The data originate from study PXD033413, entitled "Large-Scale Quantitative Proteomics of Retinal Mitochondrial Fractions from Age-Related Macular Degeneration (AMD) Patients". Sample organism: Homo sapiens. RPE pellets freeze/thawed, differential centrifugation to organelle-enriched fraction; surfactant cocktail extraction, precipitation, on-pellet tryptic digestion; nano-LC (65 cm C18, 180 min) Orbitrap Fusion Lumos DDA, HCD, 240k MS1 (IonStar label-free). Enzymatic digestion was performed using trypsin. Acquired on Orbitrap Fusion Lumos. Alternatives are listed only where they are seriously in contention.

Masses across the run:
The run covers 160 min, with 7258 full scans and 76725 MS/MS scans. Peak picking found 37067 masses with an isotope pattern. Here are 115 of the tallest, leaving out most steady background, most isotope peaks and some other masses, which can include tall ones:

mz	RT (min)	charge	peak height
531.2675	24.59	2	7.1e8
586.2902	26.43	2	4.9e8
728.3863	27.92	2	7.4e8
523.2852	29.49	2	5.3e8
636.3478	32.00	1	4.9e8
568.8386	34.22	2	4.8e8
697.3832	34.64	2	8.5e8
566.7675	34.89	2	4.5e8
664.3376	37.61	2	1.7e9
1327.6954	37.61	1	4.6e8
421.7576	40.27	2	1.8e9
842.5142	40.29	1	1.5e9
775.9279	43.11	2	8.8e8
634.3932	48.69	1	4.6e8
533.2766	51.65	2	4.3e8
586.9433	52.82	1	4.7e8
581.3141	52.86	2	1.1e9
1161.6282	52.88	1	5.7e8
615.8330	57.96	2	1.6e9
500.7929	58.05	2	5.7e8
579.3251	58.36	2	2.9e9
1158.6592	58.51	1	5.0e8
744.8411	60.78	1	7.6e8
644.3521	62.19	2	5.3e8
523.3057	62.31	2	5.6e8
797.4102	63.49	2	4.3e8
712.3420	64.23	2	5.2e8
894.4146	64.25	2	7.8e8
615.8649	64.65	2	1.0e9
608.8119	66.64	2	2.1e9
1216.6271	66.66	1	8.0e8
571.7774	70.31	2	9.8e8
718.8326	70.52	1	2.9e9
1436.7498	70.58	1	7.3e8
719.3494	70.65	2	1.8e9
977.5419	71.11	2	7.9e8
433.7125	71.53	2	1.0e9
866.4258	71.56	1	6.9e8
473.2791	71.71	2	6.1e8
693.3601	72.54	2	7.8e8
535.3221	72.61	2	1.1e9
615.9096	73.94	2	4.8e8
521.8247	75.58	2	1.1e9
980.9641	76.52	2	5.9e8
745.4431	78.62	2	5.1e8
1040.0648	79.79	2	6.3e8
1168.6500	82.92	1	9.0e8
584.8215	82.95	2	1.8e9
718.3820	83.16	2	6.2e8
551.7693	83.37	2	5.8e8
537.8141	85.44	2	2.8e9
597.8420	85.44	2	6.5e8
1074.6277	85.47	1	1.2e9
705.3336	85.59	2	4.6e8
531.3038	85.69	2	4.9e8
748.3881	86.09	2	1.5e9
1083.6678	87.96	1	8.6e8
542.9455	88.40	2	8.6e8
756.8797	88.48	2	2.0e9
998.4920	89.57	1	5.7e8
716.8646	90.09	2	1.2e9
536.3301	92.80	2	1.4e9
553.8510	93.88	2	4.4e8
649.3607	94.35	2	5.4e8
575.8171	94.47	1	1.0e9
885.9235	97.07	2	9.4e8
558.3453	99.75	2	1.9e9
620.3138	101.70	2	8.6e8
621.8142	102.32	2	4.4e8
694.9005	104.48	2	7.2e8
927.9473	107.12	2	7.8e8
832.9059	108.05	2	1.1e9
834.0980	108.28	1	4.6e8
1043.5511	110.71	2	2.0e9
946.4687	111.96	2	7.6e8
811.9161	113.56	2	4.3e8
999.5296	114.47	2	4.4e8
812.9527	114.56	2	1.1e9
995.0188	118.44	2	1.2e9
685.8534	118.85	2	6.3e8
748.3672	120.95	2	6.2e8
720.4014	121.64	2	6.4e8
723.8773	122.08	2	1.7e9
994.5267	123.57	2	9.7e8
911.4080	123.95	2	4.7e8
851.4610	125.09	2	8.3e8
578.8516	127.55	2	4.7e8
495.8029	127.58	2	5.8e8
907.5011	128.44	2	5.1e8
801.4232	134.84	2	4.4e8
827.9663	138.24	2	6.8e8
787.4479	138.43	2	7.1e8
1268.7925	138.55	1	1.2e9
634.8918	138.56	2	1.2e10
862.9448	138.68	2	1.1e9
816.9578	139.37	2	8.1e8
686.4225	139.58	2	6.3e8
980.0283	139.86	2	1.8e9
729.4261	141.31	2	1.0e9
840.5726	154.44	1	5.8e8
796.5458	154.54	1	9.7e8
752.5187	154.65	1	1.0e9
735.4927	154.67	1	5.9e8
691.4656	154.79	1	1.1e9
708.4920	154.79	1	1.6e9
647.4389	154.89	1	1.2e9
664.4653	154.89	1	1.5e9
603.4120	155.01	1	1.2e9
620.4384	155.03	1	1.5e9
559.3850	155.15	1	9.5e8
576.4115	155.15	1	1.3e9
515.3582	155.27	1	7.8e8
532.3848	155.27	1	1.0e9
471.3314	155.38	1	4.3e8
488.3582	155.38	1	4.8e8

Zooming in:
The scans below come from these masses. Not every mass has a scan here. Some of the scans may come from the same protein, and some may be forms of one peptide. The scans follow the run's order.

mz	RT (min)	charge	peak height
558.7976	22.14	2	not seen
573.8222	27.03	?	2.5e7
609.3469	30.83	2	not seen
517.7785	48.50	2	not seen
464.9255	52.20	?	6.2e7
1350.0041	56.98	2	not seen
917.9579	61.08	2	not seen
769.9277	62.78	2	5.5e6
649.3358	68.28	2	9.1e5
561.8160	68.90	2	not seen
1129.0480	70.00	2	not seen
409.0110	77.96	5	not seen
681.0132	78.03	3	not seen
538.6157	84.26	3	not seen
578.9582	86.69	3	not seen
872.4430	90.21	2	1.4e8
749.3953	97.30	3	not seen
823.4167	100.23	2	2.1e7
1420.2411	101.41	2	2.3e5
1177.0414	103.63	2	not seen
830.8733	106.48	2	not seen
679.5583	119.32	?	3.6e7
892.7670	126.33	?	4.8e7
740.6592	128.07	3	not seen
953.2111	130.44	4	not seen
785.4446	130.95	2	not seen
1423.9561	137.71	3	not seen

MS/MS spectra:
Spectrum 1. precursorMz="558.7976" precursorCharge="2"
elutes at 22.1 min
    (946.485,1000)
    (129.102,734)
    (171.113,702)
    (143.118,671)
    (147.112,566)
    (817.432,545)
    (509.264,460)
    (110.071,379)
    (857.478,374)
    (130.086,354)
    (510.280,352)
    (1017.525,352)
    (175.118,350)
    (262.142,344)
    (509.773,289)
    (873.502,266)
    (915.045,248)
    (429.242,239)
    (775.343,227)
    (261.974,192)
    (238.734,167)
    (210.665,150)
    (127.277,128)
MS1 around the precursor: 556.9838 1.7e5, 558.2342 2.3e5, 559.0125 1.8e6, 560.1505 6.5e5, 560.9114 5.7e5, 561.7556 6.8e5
Peptide candidates:
- VAEGQELKDK - very strong
Protein: Delta(14)-sterol reductase TM7SF2 (TM7SF2, O76062)
Peak labels: y8+ 946.485, y1-H2O+ 129.102, b2+ 171.113, a2+ 143.118, y1+ 147.112, y7+ 817.432, y9++ 509.264, y1-NH3+ 130.086, y9+ 1017.525, y2+ 262.142

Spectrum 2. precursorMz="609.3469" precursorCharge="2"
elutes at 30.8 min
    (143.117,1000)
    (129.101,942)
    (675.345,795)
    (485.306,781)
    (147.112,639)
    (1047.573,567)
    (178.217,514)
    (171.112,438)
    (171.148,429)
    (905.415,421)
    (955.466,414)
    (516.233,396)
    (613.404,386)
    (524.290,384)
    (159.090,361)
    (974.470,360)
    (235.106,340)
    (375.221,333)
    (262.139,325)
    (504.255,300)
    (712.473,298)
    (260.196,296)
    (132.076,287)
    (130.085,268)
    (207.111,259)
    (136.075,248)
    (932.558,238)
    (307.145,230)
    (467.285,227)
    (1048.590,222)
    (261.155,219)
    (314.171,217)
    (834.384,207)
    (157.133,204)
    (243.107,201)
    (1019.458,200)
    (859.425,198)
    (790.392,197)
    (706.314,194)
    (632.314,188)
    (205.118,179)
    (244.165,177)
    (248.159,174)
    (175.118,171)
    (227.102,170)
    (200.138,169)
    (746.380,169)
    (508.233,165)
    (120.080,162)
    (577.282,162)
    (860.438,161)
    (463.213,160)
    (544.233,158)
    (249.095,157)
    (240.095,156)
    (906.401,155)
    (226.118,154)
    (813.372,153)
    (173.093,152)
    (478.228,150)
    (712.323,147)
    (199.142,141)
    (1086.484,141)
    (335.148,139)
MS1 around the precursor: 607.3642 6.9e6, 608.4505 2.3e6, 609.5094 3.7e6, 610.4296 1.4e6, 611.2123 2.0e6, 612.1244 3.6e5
Peptide candidates:
- AVDGYVKPQIK - very strong
Protein: Signal transducer and activator of transcription 5A (STAT5A, P42229) (or a close relative)
Peak labels: a2+ 143.117, y1-H2O+ 129.101, y4+ 485.306, y1+ 147.112, y9+ 1047.573, b2+ 171.112, y5+ 613.404, y9++ 524.290, y6+ 712.473, y2+ 260.196, y1-NH3+ 130.085, imm Y 136.075, y8+ 932.558

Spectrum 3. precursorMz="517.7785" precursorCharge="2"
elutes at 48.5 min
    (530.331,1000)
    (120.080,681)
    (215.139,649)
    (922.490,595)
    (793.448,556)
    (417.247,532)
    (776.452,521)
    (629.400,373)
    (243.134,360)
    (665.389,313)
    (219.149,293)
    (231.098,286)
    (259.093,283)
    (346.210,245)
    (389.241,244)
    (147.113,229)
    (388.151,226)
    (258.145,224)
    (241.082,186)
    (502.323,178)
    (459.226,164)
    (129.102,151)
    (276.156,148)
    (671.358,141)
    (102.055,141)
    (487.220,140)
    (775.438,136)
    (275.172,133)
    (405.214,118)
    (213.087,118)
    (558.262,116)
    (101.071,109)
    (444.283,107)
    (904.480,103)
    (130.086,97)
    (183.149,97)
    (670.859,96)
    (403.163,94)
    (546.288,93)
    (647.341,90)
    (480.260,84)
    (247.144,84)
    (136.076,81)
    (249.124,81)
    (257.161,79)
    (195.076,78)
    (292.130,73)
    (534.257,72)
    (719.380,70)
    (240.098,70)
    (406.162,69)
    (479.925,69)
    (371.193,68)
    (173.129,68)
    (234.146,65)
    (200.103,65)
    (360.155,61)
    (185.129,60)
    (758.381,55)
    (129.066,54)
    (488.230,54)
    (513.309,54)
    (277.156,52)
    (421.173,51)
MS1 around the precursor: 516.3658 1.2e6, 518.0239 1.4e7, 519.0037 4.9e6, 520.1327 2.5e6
Peptide candidates:
- EEFVLAAQK - very strong
Protein: Electrogenic aspartate/glutamate antiporter SLC25A13, mitochondrial (SLC25A13, Q9UJS0)
Peak labels: y5+ 530.331, imm F 120.080, y4+ 417.247, y6+ 629.400, int FV-CO 219.149, a2+ 231.098, b2+ 259.093, y3+ 346.210, y1+ 147.113, b3-H2O+ 388.151, y2-NH3+ 258.145, b2-H2O+ 241.082, y1-H2O+ 129.102, a1+ 102.055, b4-H2O+ 487.220, y2+ 275.172, imm Q 101.071, y1-NH3+ 130.086, int FV 247.144, y2-H2O+ 257.161, b3+ 406.162, int AQ 200.103, int LA 185.129, y5-NH3+ 513.309
Likely also present: IEQYLLEK [z=2] - b2+ 243.134, y2+ 276.156, b3+ 371.193, y3+ 389.241, y4+ 502.323, b4+ 534.257, b5+ 647.341, y5+ 665.389, y6+ 793.448, y7+ 922.490

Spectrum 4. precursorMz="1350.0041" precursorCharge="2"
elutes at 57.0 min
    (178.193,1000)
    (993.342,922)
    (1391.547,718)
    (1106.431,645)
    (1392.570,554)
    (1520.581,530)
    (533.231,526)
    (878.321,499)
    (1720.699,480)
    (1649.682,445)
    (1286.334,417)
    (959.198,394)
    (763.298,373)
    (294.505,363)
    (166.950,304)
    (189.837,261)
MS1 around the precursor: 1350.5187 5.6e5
Peptide candidates:
- MESEGGADDSAEEGDLLDDDDNEDR - strong
Protein: Heterogeneous nuclear ribonucleoproteins C1/C2 (HNRNPC, P07910)
Peak labels: y8+ 993.342, y12+ 1391.547, y9+ 1106.431, y13+ 1520.581, y4+ 533.231, y7+ 878.321, y15+ 1720.699, y6+ 763.298

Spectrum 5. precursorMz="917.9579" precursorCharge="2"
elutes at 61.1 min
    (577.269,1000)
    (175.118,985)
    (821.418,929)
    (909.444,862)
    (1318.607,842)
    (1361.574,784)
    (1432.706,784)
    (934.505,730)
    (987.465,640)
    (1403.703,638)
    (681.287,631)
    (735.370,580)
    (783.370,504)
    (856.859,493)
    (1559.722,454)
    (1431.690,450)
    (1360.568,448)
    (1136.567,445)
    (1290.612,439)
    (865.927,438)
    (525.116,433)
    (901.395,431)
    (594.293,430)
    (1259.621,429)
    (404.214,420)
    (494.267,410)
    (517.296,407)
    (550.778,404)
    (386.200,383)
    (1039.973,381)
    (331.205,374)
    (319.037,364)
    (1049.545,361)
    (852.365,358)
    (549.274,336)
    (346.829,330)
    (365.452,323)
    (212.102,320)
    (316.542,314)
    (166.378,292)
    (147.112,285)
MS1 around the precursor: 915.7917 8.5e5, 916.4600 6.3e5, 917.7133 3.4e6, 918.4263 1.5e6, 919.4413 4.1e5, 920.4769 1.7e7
Peptide candidates:
- REGSFPQGQLSMLQEK - strong
Protein: Alpha-mannosidase 2 (MAN2A1, Q16706)
Peak labels: b5+ 577.269, parent-NH3++ 909.444, b12+ 1318.607, b9+ 987.465, a13+ 1403.703, y6+ 735.370, b13+ 1431.690, b11++ 594.293, y3+ 404.214, y4+ 517.296, b10++ 550.778, y3-H2O+ 386.200, a5+ 549.274, y1+ 147.112

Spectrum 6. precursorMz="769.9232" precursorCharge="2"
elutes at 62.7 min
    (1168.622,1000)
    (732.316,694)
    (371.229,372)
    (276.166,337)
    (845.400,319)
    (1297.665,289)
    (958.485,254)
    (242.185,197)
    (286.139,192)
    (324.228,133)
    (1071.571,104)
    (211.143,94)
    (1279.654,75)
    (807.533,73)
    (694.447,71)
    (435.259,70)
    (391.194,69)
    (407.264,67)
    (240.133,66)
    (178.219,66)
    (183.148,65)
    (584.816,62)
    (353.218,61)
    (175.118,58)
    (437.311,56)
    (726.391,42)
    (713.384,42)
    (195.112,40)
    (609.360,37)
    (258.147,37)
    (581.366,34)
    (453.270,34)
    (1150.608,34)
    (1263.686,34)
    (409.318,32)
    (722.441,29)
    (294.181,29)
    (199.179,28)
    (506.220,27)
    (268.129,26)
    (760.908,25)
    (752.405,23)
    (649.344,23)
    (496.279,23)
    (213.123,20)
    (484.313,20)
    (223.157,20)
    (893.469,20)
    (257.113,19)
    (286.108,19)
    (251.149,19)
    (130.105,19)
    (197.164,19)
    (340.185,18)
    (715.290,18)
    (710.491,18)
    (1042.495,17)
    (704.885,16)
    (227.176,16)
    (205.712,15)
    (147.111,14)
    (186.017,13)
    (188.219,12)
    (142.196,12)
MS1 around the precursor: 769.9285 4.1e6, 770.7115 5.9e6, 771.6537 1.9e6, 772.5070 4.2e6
Peptide candidates:
- IKEPLLLPEDDTR - very strong
Protein: Cadherin-3 (CDH3, P22223)
Peak labels: y10+ 1168.622, y6+ 732.316, b3+ 371.229, y2+ 276.166, y7+ 845.400, y11+ 1297.665, y8+ 958.485, b2+ 242.185, int PLL 324.228, y9+ 1071.571, int PL 211.143, y11-H2O+ 1279.654, b7+ 807.533, b6+ 694.447, y3+ 391.194, int KE-H2O 240.133, int PL-CO 183.148, y10++ 584.816, b3-H2O+ 353.218, y1+ 175.118, int PLLL 437.311, y12++ 713.384, int KE 258.147, b5+ 581.366, int EPLL 453.270, y10-H2O+ 1150.608, b11+ 1263.686, int LL-CO 199.179, y4+ 506.220, int EPL 340.185, y6-NH3+ 715.290, int LL 227.176

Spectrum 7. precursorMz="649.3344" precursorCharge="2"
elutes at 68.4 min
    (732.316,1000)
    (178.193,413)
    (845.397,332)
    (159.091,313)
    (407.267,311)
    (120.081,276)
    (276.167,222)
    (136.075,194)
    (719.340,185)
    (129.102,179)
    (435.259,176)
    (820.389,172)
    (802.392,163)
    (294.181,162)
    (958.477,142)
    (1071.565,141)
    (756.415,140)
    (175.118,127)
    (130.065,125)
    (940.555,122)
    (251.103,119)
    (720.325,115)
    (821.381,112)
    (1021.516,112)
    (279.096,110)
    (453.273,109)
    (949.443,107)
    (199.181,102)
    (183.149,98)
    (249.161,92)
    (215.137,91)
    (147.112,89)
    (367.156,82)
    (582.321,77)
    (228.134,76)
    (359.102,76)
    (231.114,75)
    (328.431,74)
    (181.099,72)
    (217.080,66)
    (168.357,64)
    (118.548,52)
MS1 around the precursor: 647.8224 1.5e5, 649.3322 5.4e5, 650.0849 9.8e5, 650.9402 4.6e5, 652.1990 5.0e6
Compared with scan 6, the neutral mass is about 241.18 Da lighter. Recurring here: scan 6's y1+, y2+, y6+, y7+, y8+ and y9+. Moved by the same mass: scan 6's b6+ to 453.273 (b4+ here).
Peptide candidates:
- EPLLLPEDDTR - very strong
Protein: Cadherin-3 (CDH3, P22223)
Peak labels: y6+ 732.316, y7+ 845.397, y2+ 276.167, b4-H2O+ 435.259, y8+ 958.477, y9+ 1071.565, y1+ 175.118, b4+ 453.273

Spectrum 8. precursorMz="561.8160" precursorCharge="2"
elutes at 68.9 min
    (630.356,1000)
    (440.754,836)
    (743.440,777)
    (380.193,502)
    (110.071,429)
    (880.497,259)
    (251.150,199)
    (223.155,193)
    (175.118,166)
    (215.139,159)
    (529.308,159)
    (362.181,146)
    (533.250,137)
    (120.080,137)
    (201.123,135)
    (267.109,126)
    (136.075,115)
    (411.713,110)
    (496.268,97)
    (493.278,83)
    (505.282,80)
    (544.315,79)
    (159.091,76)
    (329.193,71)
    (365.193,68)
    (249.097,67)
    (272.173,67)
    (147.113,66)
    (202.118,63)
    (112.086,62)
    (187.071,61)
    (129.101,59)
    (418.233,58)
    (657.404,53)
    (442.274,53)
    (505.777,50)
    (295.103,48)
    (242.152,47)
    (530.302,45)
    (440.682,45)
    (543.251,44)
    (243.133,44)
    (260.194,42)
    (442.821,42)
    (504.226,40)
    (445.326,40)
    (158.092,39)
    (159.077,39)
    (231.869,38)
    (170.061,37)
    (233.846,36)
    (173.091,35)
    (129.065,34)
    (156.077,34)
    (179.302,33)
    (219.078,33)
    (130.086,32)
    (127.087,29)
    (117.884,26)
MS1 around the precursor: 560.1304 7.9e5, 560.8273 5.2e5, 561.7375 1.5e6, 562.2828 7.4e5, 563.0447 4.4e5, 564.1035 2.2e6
Peptide candidates:
- LEHITSIGPR - very strong
Protein: Endoplasmic reticulum metallopeptidase 1 (ERMP1, Q7Z2K6)
Peak labels: y6+ 630.356, y8++ 440.754, y7+ 743.440, b3+ 380.193, imm H 110.071, y8+ 880.497, int HI 251.150, int HI-CO 223.155, y1+ 175.118, a2+ 215.139, y5+ 529.308, b3-H2O+ 362.181, int SI 201.123, int EH 267.109, y9-H2O++ 496.268, b4+ 493.278, y3+ 329.193, int EH-H2O 249.097, y2+ 272.173, imm R-NH3 112.086, y4+ 442.274, b2+ 243.133, y1-NH3+ 158.092

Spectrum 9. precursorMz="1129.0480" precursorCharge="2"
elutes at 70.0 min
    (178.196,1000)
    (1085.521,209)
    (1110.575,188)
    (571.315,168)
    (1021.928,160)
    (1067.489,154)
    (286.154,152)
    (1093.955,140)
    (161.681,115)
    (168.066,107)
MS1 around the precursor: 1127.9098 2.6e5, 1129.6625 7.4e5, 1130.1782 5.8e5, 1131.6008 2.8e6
Peptide candidates:
- VWIMQNETGISHDAIAQESK - weak
Protein: Zinc finger CCCH domain-containing protein 7A (ZC3H7A, Q8IWR0), if the peptide is right
Peak labels: y10+ 1085.521, b2+ 286.154

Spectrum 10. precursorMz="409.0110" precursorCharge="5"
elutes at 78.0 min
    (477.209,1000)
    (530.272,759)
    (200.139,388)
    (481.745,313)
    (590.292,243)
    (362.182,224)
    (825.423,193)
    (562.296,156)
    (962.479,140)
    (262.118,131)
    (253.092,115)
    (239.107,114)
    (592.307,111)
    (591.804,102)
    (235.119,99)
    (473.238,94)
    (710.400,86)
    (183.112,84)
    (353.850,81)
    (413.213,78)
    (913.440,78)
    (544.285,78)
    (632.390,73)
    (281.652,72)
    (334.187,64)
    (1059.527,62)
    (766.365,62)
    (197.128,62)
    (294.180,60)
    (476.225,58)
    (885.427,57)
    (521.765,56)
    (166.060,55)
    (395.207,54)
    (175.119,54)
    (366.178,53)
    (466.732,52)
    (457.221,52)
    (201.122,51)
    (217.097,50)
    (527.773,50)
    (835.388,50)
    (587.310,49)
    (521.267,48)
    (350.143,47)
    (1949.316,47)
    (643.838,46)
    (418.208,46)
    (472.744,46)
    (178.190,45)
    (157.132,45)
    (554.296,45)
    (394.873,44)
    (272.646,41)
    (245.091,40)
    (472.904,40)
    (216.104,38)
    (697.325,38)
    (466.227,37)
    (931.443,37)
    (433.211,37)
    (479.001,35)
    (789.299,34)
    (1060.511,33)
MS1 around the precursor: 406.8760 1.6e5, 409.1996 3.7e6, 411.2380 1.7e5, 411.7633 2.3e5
Peptide candidates:
- ELHDLFNLPHDRPYFK - strong
Protein: Ufm1-specific protease 2 (UFSP2, Q9NUQ7)
Peak labels: b4-H2O+ 477.209, y8++ 530.272, y7++ 481.745, b5-H2O+ 590.292, b3-H2O+ 362.182, y6+ 825.423, y7+ 962.479, int FN 262.118, int HD 253.092, b4-H2O++ 239.107, int PH 235.119, y7-NH3++ 473.238, y5+ 710.400, y8+++ 353.850, y6++ 413.213, y8+ 1059.527, int PHDRPY 766.365, y2+ 294.180, y8-H2O++ 13C 521.765, int LHD 366.178, y8-H2O++ 521.267, int PHD 350.143, y10++ 643.838, y7-H2O++ 472.744, y4+ 554.296

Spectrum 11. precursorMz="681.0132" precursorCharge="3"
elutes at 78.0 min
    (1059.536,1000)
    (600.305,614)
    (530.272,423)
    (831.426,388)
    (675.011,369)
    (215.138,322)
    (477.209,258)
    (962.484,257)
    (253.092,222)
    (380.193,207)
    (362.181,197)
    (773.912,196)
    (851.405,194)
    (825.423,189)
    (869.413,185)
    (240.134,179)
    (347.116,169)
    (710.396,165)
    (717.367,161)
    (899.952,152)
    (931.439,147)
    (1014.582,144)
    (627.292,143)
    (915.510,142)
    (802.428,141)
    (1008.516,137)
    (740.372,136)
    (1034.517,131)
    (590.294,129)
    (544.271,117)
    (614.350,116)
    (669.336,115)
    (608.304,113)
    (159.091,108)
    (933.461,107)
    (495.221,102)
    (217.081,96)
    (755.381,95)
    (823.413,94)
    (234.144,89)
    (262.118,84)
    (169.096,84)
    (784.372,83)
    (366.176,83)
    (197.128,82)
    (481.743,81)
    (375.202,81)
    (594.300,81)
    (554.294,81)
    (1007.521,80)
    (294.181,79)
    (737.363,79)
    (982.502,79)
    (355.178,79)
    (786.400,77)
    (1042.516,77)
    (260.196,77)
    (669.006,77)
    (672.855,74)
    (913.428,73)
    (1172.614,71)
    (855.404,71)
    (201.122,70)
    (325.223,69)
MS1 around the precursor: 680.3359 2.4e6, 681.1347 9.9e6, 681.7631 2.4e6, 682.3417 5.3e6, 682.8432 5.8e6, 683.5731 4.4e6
Same neutral mass as scan 10, in a different charge state and at about the same time. Recurring here: scan 10's y2+, y4+, y5+, y6+, y7+, y7++, y8+ and y8++.
Peptide candidates:
- ELHDLFNLPHDRPYFK - very strong
Protein: Ufm1-specific protease 2 (UFSP2, Q9NUQ7)
Peak labels: y8+ 1059.536, b10-NH3++ 600.305, y8++ 530.272, y13++ 831.426, parent-H2O+++ 675.011, a2+ 215.138, b4-H2O+ 477.209, y7+ 962.484, int HD 253.092, b3+ 380.193, b3-H2O+ 362.181, y12++ 773.912, b7-H2O+ 851.405, y6+ 825.423, b7+ 869.413, y5+ 710.396, y11++ 717.367, y14++ 899.952, b5-H2O+ 590.294, b5+ 608.304, b4+ 495.221, b6+ 755.381, int FN 262.118, int LHD 366.176, y7++ 481.743, int LFN 375.202, y4+ 554.294, y2+ 294.181, b6-H2O+ 737.363, b8+ 982.502, y8-NH3+ 1042.516, y9+ 1172.614

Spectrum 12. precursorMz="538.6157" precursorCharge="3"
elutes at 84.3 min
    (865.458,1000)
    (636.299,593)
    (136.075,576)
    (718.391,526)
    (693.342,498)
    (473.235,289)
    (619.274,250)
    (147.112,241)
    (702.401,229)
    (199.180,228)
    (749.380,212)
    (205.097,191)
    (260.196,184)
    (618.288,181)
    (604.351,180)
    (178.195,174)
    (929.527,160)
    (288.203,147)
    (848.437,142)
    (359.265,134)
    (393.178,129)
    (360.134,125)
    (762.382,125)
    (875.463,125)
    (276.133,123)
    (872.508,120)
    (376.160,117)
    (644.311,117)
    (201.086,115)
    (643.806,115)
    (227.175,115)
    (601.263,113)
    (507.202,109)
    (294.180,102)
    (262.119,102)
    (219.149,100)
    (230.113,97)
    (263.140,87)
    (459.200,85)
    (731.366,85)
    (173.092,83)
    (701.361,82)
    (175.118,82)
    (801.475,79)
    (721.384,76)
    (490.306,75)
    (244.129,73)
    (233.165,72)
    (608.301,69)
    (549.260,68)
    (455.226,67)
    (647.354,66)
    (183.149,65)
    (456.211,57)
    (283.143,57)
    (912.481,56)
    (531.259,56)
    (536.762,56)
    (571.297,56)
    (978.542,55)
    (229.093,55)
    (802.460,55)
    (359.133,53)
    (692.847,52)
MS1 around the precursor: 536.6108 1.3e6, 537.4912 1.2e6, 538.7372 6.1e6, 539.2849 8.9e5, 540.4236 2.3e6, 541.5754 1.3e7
Peptide candidates:
- DKTQYIFNNMVLK - very strong
Protein: Alpha-mannosidase 2 (MAN2A1, Q16706)
Peak labels: y7+ 865.458, b5+ 636.299, imm Y 136.075, y6+ 718.391, b4+ 473.235, b5-NH3+ 619.274, y1+ 147.112, b6+ 749.380, y2+ 260.196, b5-H2O+ 618.288, y5+ 604.351, y7-NH3+ 848.437, y3+ 359.265, int TQY 393.178, int NNM 360.134, int FNN 376.160, int FNNM 507.202, int FN 262.119, int TQ 230.113, int NNMV 459.200, b6-H2O+ 731.366, b3++ 173.092, y6-NH3+ 701.361, a6+ 721.384, y4+ 490.306, b2+ 244.129, a5+ 608.301, b4-H2O+ 455.226, b4-NH3+ 456.211, y8+ 978.542, int NN 229.093

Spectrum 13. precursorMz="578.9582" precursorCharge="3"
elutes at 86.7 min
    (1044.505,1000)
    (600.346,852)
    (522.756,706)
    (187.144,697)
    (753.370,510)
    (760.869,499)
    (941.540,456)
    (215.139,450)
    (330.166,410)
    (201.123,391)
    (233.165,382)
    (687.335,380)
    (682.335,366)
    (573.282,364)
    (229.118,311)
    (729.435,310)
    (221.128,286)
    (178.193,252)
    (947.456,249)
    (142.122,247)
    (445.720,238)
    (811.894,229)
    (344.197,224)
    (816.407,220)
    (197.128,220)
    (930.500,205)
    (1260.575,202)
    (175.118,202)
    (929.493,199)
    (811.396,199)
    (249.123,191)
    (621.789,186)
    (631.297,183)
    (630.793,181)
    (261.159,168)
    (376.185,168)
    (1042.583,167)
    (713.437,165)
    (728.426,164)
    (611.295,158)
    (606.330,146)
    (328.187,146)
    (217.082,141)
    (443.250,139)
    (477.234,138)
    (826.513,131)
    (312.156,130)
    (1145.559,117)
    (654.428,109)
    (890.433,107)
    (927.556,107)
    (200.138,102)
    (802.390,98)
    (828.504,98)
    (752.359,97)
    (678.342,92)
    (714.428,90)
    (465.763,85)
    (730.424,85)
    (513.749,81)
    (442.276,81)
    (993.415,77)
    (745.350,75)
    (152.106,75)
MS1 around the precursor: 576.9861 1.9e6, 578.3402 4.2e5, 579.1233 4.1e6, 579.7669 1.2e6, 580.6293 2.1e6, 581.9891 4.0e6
Peptide candidates:
- ITFLDTPGHAAFSAMR - very strong
Protein: Translation initiation factor IF-2, mitochondrial (MTIF2, P46199)
Peak labels: y10+ 1044.505, y10++ 522.756, a2+ 187.144, y7+ 753.370, y14++ 760.869, b2+ 215.139, int LD-CO 201.123, int FL-CO 233.165, y13++ 687.335, y6+ 682.335, y11++ 573.282, int LD 229.118, int TF-CO 221.128, y9+ 947.456, y8++ 445.720, y15++ 13C 811.894, b3-H2O+ 344.197, b2-H2O+ 197.128, y12+ 1260.575, y1+ 175.118, y15++ 811.396, int TF 249.123, y12-H2O++ 621.789, y12++ 13C 631.297, y12++ 630.793, int FL 261.159, int FLD 376.185, y5+ 611.295, int DT 217.082, int TFLD 477.234, y11+ 1145.559, y8+ 890.433, y15-H2O++ 802.390, y14-NH3++ 752.359, y10-H2O++ 513.749
Likely also present: ITDLLPNITR [z=2] - b3+ 330.166, b4+ 443.250, y5+ 600.346, y7+ 826.513, y8+ 941.540, y9+ 1042.583

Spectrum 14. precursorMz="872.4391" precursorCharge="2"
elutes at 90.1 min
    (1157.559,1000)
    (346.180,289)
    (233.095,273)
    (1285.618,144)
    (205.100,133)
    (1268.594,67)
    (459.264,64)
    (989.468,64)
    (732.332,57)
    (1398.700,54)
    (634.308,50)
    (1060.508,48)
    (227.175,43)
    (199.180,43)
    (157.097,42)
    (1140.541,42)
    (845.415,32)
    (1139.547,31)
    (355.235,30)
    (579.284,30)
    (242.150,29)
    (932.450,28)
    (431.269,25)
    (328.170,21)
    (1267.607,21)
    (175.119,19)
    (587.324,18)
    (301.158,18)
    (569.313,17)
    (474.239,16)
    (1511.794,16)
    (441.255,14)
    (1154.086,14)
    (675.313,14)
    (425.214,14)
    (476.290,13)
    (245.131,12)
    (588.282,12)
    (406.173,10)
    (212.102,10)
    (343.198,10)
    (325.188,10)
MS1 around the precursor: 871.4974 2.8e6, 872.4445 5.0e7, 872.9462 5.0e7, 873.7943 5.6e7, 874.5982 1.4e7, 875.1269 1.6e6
Peptide candidates:
- TMLLQPAGSLGSYSYR - very strong
Protein: Prostaglandin-H2 D-isomerase (PTGDS, P41222)
Peak labels: y11+ 1157.559, b3+ 346.180, b2+ 233.095, y12+ 1285.618, a2+ 205.100, y12-NH3+ 1268.594, b4+ 459.264, y9+ 989.468, y6+ 732.332, y13+ 1398.700, y12-H2O++ 634.308, y10+ 1060.508, int LL 227.175, int LL-CO 199.180, y11-NH3+ 1140.541, y7+ 845.415, y11-H2O+ 1139.547, int LLQ 355.235, y11++ 579.284, int LQ 242.150, y8+ 932.450, a4+ 431.269, b3-H2O+ 328.170, y12-H2O+ 1267.607, y1+ 175.119, b5+ 587.324, b5-H2O+ 569.313, y14+ 1511.794, b4-H2O+ 441.255, y5+ 675.313, y3+ 425.214, int ML 245.131, y4+ 588.282

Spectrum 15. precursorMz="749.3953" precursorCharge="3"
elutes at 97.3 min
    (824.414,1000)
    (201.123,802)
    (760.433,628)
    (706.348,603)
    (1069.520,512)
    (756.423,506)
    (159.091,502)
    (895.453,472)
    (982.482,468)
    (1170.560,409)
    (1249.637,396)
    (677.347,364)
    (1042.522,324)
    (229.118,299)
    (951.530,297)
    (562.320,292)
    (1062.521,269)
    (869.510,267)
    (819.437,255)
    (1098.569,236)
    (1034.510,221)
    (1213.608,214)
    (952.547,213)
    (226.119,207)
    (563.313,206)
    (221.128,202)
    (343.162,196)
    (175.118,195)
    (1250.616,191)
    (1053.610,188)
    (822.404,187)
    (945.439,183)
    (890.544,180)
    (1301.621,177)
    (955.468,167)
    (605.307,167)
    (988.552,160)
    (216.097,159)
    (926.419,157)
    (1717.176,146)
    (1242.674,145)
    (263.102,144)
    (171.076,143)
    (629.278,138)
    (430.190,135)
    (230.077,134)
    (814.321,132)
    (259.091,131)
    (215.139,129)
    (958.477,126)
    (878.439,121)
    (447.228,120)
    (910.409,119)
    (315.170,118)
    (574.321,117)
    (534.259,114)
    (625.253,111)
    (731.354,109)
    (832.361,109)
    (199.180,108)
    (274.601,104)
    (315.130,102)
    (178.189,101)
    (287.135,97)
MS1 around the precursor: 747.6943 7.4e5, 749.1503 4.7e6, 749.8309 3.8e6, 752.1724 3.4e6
Peptide candidates:
- ILGPKPQGVYMGWLTASGSGAR - strong
Protein: Major facilitator superfamily domain-containing protein 8 (MFSD8, Q8NHS3)
Peak labels: y8+ 706.348, imm W 159.091, y11+ 1062.521, y9+ 819.437, y1+ 175.118, b10+ 1053.610, b9+ 890.544, y7+ 605.307, y5+ 447.228, y6+ 534.259, a2+ 199.180
Likely also present: DLNSQADSLMTSSAFDTSQVK [z=3] - b2+ 229.118, b3+ 343.162, b4+ 430.190, y5+ 562.320, y6+ 677.347, y7+ 824.414, y8+ 895.453, y9+ 982.482, y10+ 1069.520, y11+ 1170.560

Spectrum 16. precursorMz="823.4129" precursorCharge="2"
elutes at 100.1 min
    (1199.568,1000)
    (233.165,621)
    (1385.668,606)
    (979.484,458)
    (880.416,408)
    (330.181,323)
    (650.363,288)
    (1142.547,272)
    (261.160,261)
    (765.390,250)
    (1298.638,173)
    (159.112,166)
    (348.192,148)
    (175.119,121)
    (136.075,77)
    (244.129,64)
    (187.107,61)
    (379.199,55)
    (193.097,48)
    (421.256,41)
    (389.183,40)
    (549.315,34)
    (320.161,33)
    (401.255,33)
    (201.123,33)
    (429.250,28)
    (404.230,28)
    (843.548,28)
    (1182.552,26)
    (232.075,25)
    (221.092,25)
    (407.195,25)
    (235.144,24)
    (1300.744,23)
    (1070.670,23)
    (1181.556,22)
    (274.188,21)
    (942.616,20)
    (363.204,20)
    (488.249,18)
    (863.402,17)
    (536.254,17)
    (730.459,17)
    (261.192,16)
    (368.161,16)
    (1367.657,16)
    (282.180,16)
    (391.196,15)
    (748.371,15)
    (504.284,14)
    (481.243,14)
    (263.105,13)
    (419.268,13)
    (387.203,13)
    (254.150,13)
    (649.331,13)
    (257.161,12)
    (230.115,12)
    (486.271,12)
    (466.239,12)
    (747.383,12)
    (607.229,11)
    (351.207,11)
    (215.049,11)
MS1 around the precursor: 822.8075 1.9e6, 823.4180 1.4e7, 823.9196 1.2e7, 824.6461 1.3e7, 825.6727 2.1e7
Peptide candidates:
- FISVGYVDDTQFVR - very strong
Protein: HLA class I histocompatibility antigen, B alpha chain (HLA-B, P01889) (or a close relative)
Peak labels: y10+ 1199.568, a2+ 233.165, y12+ 1385.668, y8+ 979.484, y7+ 880.416, b3-H2O+ 330.181, y5+ 650.363, y9+ 1142.547, b2+ 261.160, y6+ 765.390, y11+ 1298.638, int SV-CO 159.112, b3+ 348.192, y1+ 175.119, imm Y 136.075, int SVG 244.129, int SV 187.107, int GY-CO 193.097, y3+ 421.256, y4+ 549.315, int VGY 320.161, int IS 201.123, b4-H2O+ 429.250, y3-NH3+ 404.230, y10-NH3+ 1182.552, int GY 221.092, int SVGY 407.195, y10-H2O+ 1181.556, y2+ 274.188, y12-H2O+ 1367.657, b5+ 504.284, y8-H2O++ 481.243, b6-H2O+ 649.331, y2-NH3+ 257.161, int TQ 230.115, b5-H2O+ 486.271, y6-H2O+ 747.383

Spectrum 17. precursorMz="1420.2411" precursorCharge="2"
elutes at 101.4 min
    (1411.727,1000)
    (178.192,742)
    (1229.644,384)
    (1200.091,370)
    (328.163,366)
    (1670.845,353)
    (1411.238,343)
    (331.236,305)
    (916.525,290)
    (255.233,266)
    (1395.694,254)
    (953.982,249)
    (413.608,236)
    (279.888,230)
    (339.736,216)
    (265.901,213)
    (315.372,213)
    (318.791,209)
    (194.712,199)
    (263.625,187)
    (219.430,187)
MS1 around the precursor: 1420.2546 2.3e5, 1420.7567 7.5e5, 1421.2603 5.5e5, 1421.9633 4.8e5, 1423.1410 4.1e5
Peptide candidates:
- QAQILASEAEKAEQINQAAGEASAVLAK - weak
Protein: Stomatin-like protein 2, mitochondrial (STOML2, Q9UJZ1), if the peptide is right
Peak labels: parent-NH3++ 1411.727, y13+ 1229.644, b3+ 328.163, y17+ 1670.845, parent-H2O++ 1411.238, y3+ 331.236, y10+ 916.525, b18-NH3++ 953.982

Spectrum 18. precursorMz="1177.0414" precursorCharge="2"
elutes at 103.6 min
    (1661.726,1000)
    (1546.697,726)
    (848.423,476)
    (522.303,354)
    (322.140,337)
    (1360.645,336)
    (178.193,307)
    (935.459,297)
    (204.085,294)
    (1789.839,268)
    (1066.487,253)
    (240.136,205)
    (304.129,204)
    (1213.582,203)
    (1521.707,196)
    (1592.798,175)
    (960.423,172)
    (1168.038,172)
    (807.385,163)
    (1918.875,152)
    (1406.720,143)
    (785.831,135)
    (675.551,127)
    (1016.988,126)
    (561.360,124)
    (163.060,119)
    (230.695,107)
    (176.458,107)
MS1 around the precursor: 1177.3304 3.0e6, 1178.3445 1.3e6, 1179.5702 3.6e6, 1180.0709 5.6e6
Peptide candidates:
- YASIEKN(+0.98)GEFFMSPNDFVTR - very strong
Protein: Electrogenic aspartate/glutamate antiporter SLC25A13, mitochondrial (SLC25A13, Q9UJS0)
Peak labels: y14+ 1661.726, y13+ 1546.697, y7+ 848.423, y4+ 522.303, b3+ 322.140, y11+ 1360.645, y8+ 935.459, y15+ 1789.839, y9+ 1066.487, b3-H2O+ 304.129, y10+ 1213.582, parent-H2O++ 1168.038, b7+ 807.385, y16+ 1918.875

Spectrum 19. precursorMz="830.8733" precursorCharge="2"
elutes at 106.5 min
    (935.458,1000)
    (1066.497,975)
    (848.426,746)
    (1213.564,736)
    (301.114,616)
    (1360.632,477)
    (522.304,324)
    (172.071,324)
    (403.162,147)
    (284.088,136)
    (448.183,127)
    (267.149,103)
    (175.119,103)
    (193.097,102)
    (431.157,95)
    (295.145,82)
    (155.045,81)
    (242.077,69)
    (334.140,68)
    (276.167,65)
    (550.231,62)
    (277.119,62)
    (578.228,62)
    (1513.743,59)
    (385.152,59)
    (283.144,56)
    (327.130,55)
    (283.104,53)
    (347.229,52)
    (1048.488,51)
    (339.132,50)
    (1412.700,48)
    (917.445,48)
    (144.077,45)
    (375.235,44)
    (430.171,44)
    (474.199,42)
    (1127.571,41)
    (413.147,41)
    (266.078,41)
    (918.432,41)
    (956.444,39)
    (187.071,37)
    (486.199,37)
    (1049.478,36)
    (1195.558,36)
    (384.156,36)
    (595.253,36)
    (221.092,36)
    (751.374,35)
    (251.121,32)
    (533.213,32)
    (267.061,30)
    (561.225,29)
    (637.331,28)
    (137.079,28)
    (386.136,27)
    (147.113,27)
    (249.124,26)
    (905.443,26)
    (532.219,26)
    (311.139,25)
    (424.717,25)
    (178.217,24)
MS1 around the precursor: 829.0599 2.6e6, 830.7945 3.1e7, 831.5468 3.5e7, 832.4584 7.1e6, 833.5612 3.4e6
Against scan 18, this peptide measures about 692.34 Da lighter. Shared peaks include that scan's y4+, y7+, y8+, y9+, y10+ and y11+.
Peptide candidates:
- NGEFFMSPNDFVTR - very strong
Protein: Electrogenic aspartate/glutamate antiporter SLC25A13, mitochondrial (SLC25A13, Q9UJS0)
Peak labels: y8+ 935.458, y9+ 1066.497, y7+ 848.426, y10+ 1213.564, b3+ 301.114, y11+ 1360.632, y4+ 522.304, b2+ 172.071, b3-NH3+ 284.088, b4+ 448.183, int FF-CO 267.149, y1+ 175.119, b4-NH3+ 431.157, int FF 295.145, b2-NH3+ 155.045, int GEF 334.140, y2+ 276.167, int EF 277.119, b5-NH3+ 578.228, int PND 327.130, b3-H2O+ 283.104, y9-H2O+ 1048.488, y8-H2O+ 917.445, a2+ 144.077, y3+ 375.235, b4-H2O+ 430.171, int PNDF 474.199, y8-NH3+ 918.432, int GE 187.071, y9-NH3+ 1049.478, y10-H2O+ 1195.558, b5+ 595.253, y6+ 751.374, y5+ 637.331, int EF-CO 249.124, y7++ 424.717

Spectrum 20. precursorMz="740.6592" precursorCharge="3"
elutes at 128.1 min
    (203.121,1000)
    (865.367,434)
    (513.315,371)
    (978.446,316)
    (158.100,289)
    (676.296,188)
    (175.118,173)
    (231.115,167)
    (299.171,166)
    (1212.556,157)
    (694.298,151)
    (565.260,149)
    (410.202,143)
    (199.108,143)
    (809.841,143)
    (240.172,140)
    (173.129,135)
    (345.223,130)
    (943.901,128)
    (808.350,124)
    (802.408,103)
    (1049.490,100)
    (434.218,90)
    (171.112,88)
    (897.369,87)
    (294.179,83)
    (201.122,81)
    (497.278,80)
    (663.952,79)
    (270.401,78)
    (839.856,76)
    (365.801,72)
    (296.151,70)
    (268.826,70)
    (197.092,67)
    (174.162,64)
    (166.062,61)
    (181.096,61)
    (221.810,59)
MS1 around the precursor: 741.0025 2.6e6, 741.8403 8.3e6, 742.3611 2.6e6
Peptide candidates: unassigned

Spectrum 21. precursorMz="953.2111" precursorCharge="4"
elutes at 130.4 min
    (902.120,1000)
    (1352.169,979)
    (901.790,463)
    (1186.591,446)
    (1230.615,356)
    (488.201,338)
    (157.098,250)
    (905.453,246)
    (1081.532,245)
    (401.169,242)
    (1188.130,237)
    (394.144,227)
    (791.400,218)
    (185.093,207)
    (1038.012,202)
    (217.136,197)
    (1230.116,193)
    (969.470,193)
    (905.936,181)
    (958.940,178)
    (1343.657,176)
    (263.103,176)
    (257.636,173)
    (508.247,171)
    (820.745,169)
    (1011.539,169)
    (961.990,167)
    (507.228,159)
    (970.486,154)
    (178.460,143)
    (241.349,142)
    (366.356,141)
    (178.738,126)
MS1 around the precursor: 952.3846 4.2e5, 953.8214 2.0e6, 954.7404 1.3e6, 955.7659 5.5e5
Peptide candidates:
- SPSTDIFDMIPFSPISHQSSMPTRN(+0.98)GTQPPPVPSR - moderate
Protein: PTB domain-containing engulfment adapter protein 1 (GULP1, Q9UBP9), if the peptide is right
Peak labels: y25+++ 13C 902.120, y25++ 1352.169, y25+++ 901.790, y22++ 1186.591, y23++ 13C 1230.615, b5+ 488.201, a2+ 157.098, y17++ 905.453, y20++ 1081.532, int PSTD 401.169, int FDM 394.144, y22+++ 791.400, b2+ 185.093, y19++ 1038.012, y23++ 1230.116, y18++ 969.470, y25-NH3++ 1343.657, int FD 263.103, int IFDM 507.228

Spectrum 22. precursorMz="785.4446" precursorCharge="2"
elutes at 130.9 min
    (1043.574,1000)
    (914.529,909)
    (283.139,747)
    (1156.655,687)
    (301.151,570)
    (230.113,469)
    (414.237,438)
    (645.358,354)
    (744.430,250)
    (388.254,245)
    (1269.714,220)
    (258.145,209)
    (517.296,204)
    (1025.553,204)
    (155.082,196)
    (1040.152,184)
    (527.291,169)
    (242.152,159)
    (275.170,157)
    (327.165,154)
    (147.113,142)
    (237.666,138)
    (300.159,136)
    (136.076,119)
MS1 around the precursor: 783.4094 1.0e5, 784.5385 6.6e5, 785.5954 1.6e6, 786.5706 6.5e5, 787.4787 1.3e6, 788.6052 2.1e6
Peptide candidates:
- ATQLLEGLVQELQK - very strong
Protein: Signal transducer and activator of transcription 5A (STAT5A, P42229) (or a close relative)
Peak labels: y9+ 1043.574, y8+ 914.529, b3-H2O+ 283.139, y10+ 1156.655, b3+ 301.151, int TQ 230.113, b4+ 414.237, y5+ 645.358, y6+ 744.430, y3+ 388.254, y2-NH3+ 258.145, y4+ 517.296, y9-H2O+ 1025.553, b2-H2O+ 155.082, int QL 242.152, y2+ 275.170, y1+ 147.113

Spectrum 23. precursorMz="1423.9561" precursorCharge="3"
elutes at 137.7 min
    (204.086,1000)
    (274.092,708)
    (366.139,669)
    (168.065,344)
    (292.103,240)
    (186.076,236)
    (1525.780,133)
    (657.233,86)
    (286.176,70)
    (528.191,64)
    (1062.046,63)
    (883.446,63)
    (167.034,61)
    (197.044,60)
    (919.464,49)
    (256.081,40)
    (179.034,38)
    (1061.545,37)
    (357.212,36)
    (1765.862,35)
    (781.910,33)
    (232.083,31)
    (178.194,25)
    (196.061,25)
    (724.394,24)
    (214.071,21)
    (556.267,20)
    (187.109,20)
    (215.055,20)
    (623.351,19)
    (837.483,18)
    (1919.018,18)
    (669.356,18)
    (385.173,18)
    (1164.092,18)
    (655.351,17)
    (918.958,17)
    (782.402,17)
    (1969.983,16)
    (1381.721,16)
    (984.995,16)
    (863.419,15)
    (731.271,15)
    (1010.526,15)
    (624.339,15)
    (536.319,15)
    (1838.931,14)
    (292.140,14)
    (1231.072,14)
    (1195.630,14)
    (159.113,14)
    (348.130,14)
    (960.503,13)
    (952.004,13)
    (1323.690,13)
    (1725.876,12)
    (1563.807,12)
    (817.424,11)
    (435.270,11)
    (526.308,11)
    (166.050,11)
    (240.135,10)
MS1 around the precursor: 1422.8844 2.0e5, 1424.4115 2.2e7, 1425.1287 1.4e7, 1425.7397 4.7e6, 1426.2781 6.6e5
Peptide candidates:
- SVVAPATDGGLNLTSTFLR carrying about 2351 Da of N-glycan of unsettled composition - strong
Protein: Prostaglandin-H2 D-isomerase (PTGDS, P41222)
Peak labels: HexNAc 204.086, NeuAc-H2O 274.092, HexHexNAc 366.139, HexNAc-2H2O 168.065, NeuAc 292.103, HexNAc-H2O 186.076, HexHexNAcNeuAc 657.233, b3+ 286.176, Hex2HexNAc 528.191, Y1++ 13C 1062.046, Y1++ 1061.545, b4+ 357.212, y15++ 781.910, y6+ 724.394, b2+ 187.109, y5+ 623.351, y7+ 837.483, Y0+ 1919.018, int PATD 385.173, y4+ 536.319, b13+ 1195.630, a2+ 159.113, y16++ 817.424, y3+ 435.270, int APA 240.135

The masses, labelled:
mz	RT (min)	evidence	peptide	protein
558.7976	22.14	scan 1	VAEGQELKDK	TM7SF2
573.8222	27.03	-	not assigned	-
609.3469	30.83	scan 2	AVDGYVKPQIK	STAT5A (or a close relative)
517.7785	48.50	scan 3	EEFVLAAQK	SLC25A13
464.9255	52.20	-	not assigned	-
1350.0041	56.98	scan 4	MESEGGADDSAEEGDLLDDDDNEDR	HNRNPC
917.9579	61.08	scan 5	REGSFPQGQLSMLQEK	MAN2A1
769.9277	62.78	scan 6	IKEPLLLPEDDTR	CDH3
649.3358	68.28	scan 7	EPLLLPEDDTR	CDH3
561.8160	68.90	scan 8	LEHITSIGPR	ERMP1
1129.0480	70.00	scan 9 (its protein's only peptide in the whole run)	VWIMQNETGISHDAIAQESK (uncertain)	ZC3H7A, if the peptide is right (rests on one peptide)
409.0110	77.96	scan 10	ELHDLFNLPHDRPYFK	UFSP2
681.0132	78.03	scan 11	ELHDLFNLPHDRPYFK	UFSP2
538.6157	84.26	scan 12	DKTQYIFNNMVLK	MAN2A1
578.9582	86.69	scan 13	ITFLDTPGHAAFSAMR	MTIF2
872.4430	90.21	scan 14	TMLLQPAGSLGSYSYR	PTGDS
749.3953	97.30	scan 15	ILGPKPQGVYMGWLTASGSGAR	MFSD8
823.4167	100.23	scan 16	FISVGYVDDTQFVR	HLA-B (or a close relative)
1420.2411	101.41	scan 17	QAQILASEAEKAEQINQAAGEASAVLAK (uncertain)	STOML2, if the peptide is right
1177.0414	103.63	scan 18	YASIEKN(+0.98)GEFFMSPNDFVTR	SLC25A13
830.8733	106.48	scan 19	NGEFFMSPNDFVTR	SLC25A13
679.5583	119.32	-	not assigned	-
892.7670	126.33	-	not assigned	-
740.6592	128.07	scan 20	not assigned	-
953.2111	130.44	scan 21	SPSTDIFDMIPFSPISHQSSMPTRN(+0.98)GTQPPPVPSR (uncertain)	GULP1, if the peptide is right
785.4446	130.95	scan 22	ATQLLEGLVQELQK	STAT5A (or a close relative)
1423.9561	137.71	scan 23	SVVAPATDGGLNLTSTFLR, glycosylated (about 2351 Da of glycan, composition uncertain)	PTGDS

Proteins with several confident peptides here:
- Scans 2 and 22: 2 peptides of Signal transducer and activator of transcription 5A (STAT5A, P42229). These scans cover residues 57-70 and 690-700 of its 794 residues. Each could also come from a close relative.
- Scans 3, 18 and 19: 3 peptides of Electrogenic aspartate/glutamate antiporter SLC25A13, mitochondrial (SLC25A13, Q9UJS0). These scans cover residues 24-43 and 252-260 of its 675 residues.
- Scans 5 and 12: 2 peptides of Alpha-mannosidase 2 (MAN2A1, Q16706). These scans cover residues 39-54 and 190-202 of its 1144 residues.
- Scans 6 and 7: 2 peptides of Cadherin-3 (CDH3, P22223). These scans cover residues 683-695 of its 829 residues.
- Scans 14 and 23: 2 peptides of Prostaglandin-H2 D-isomerase (PTGDS, P41222). These scans cover residues 67-85 and 93-108 of its 190 residues.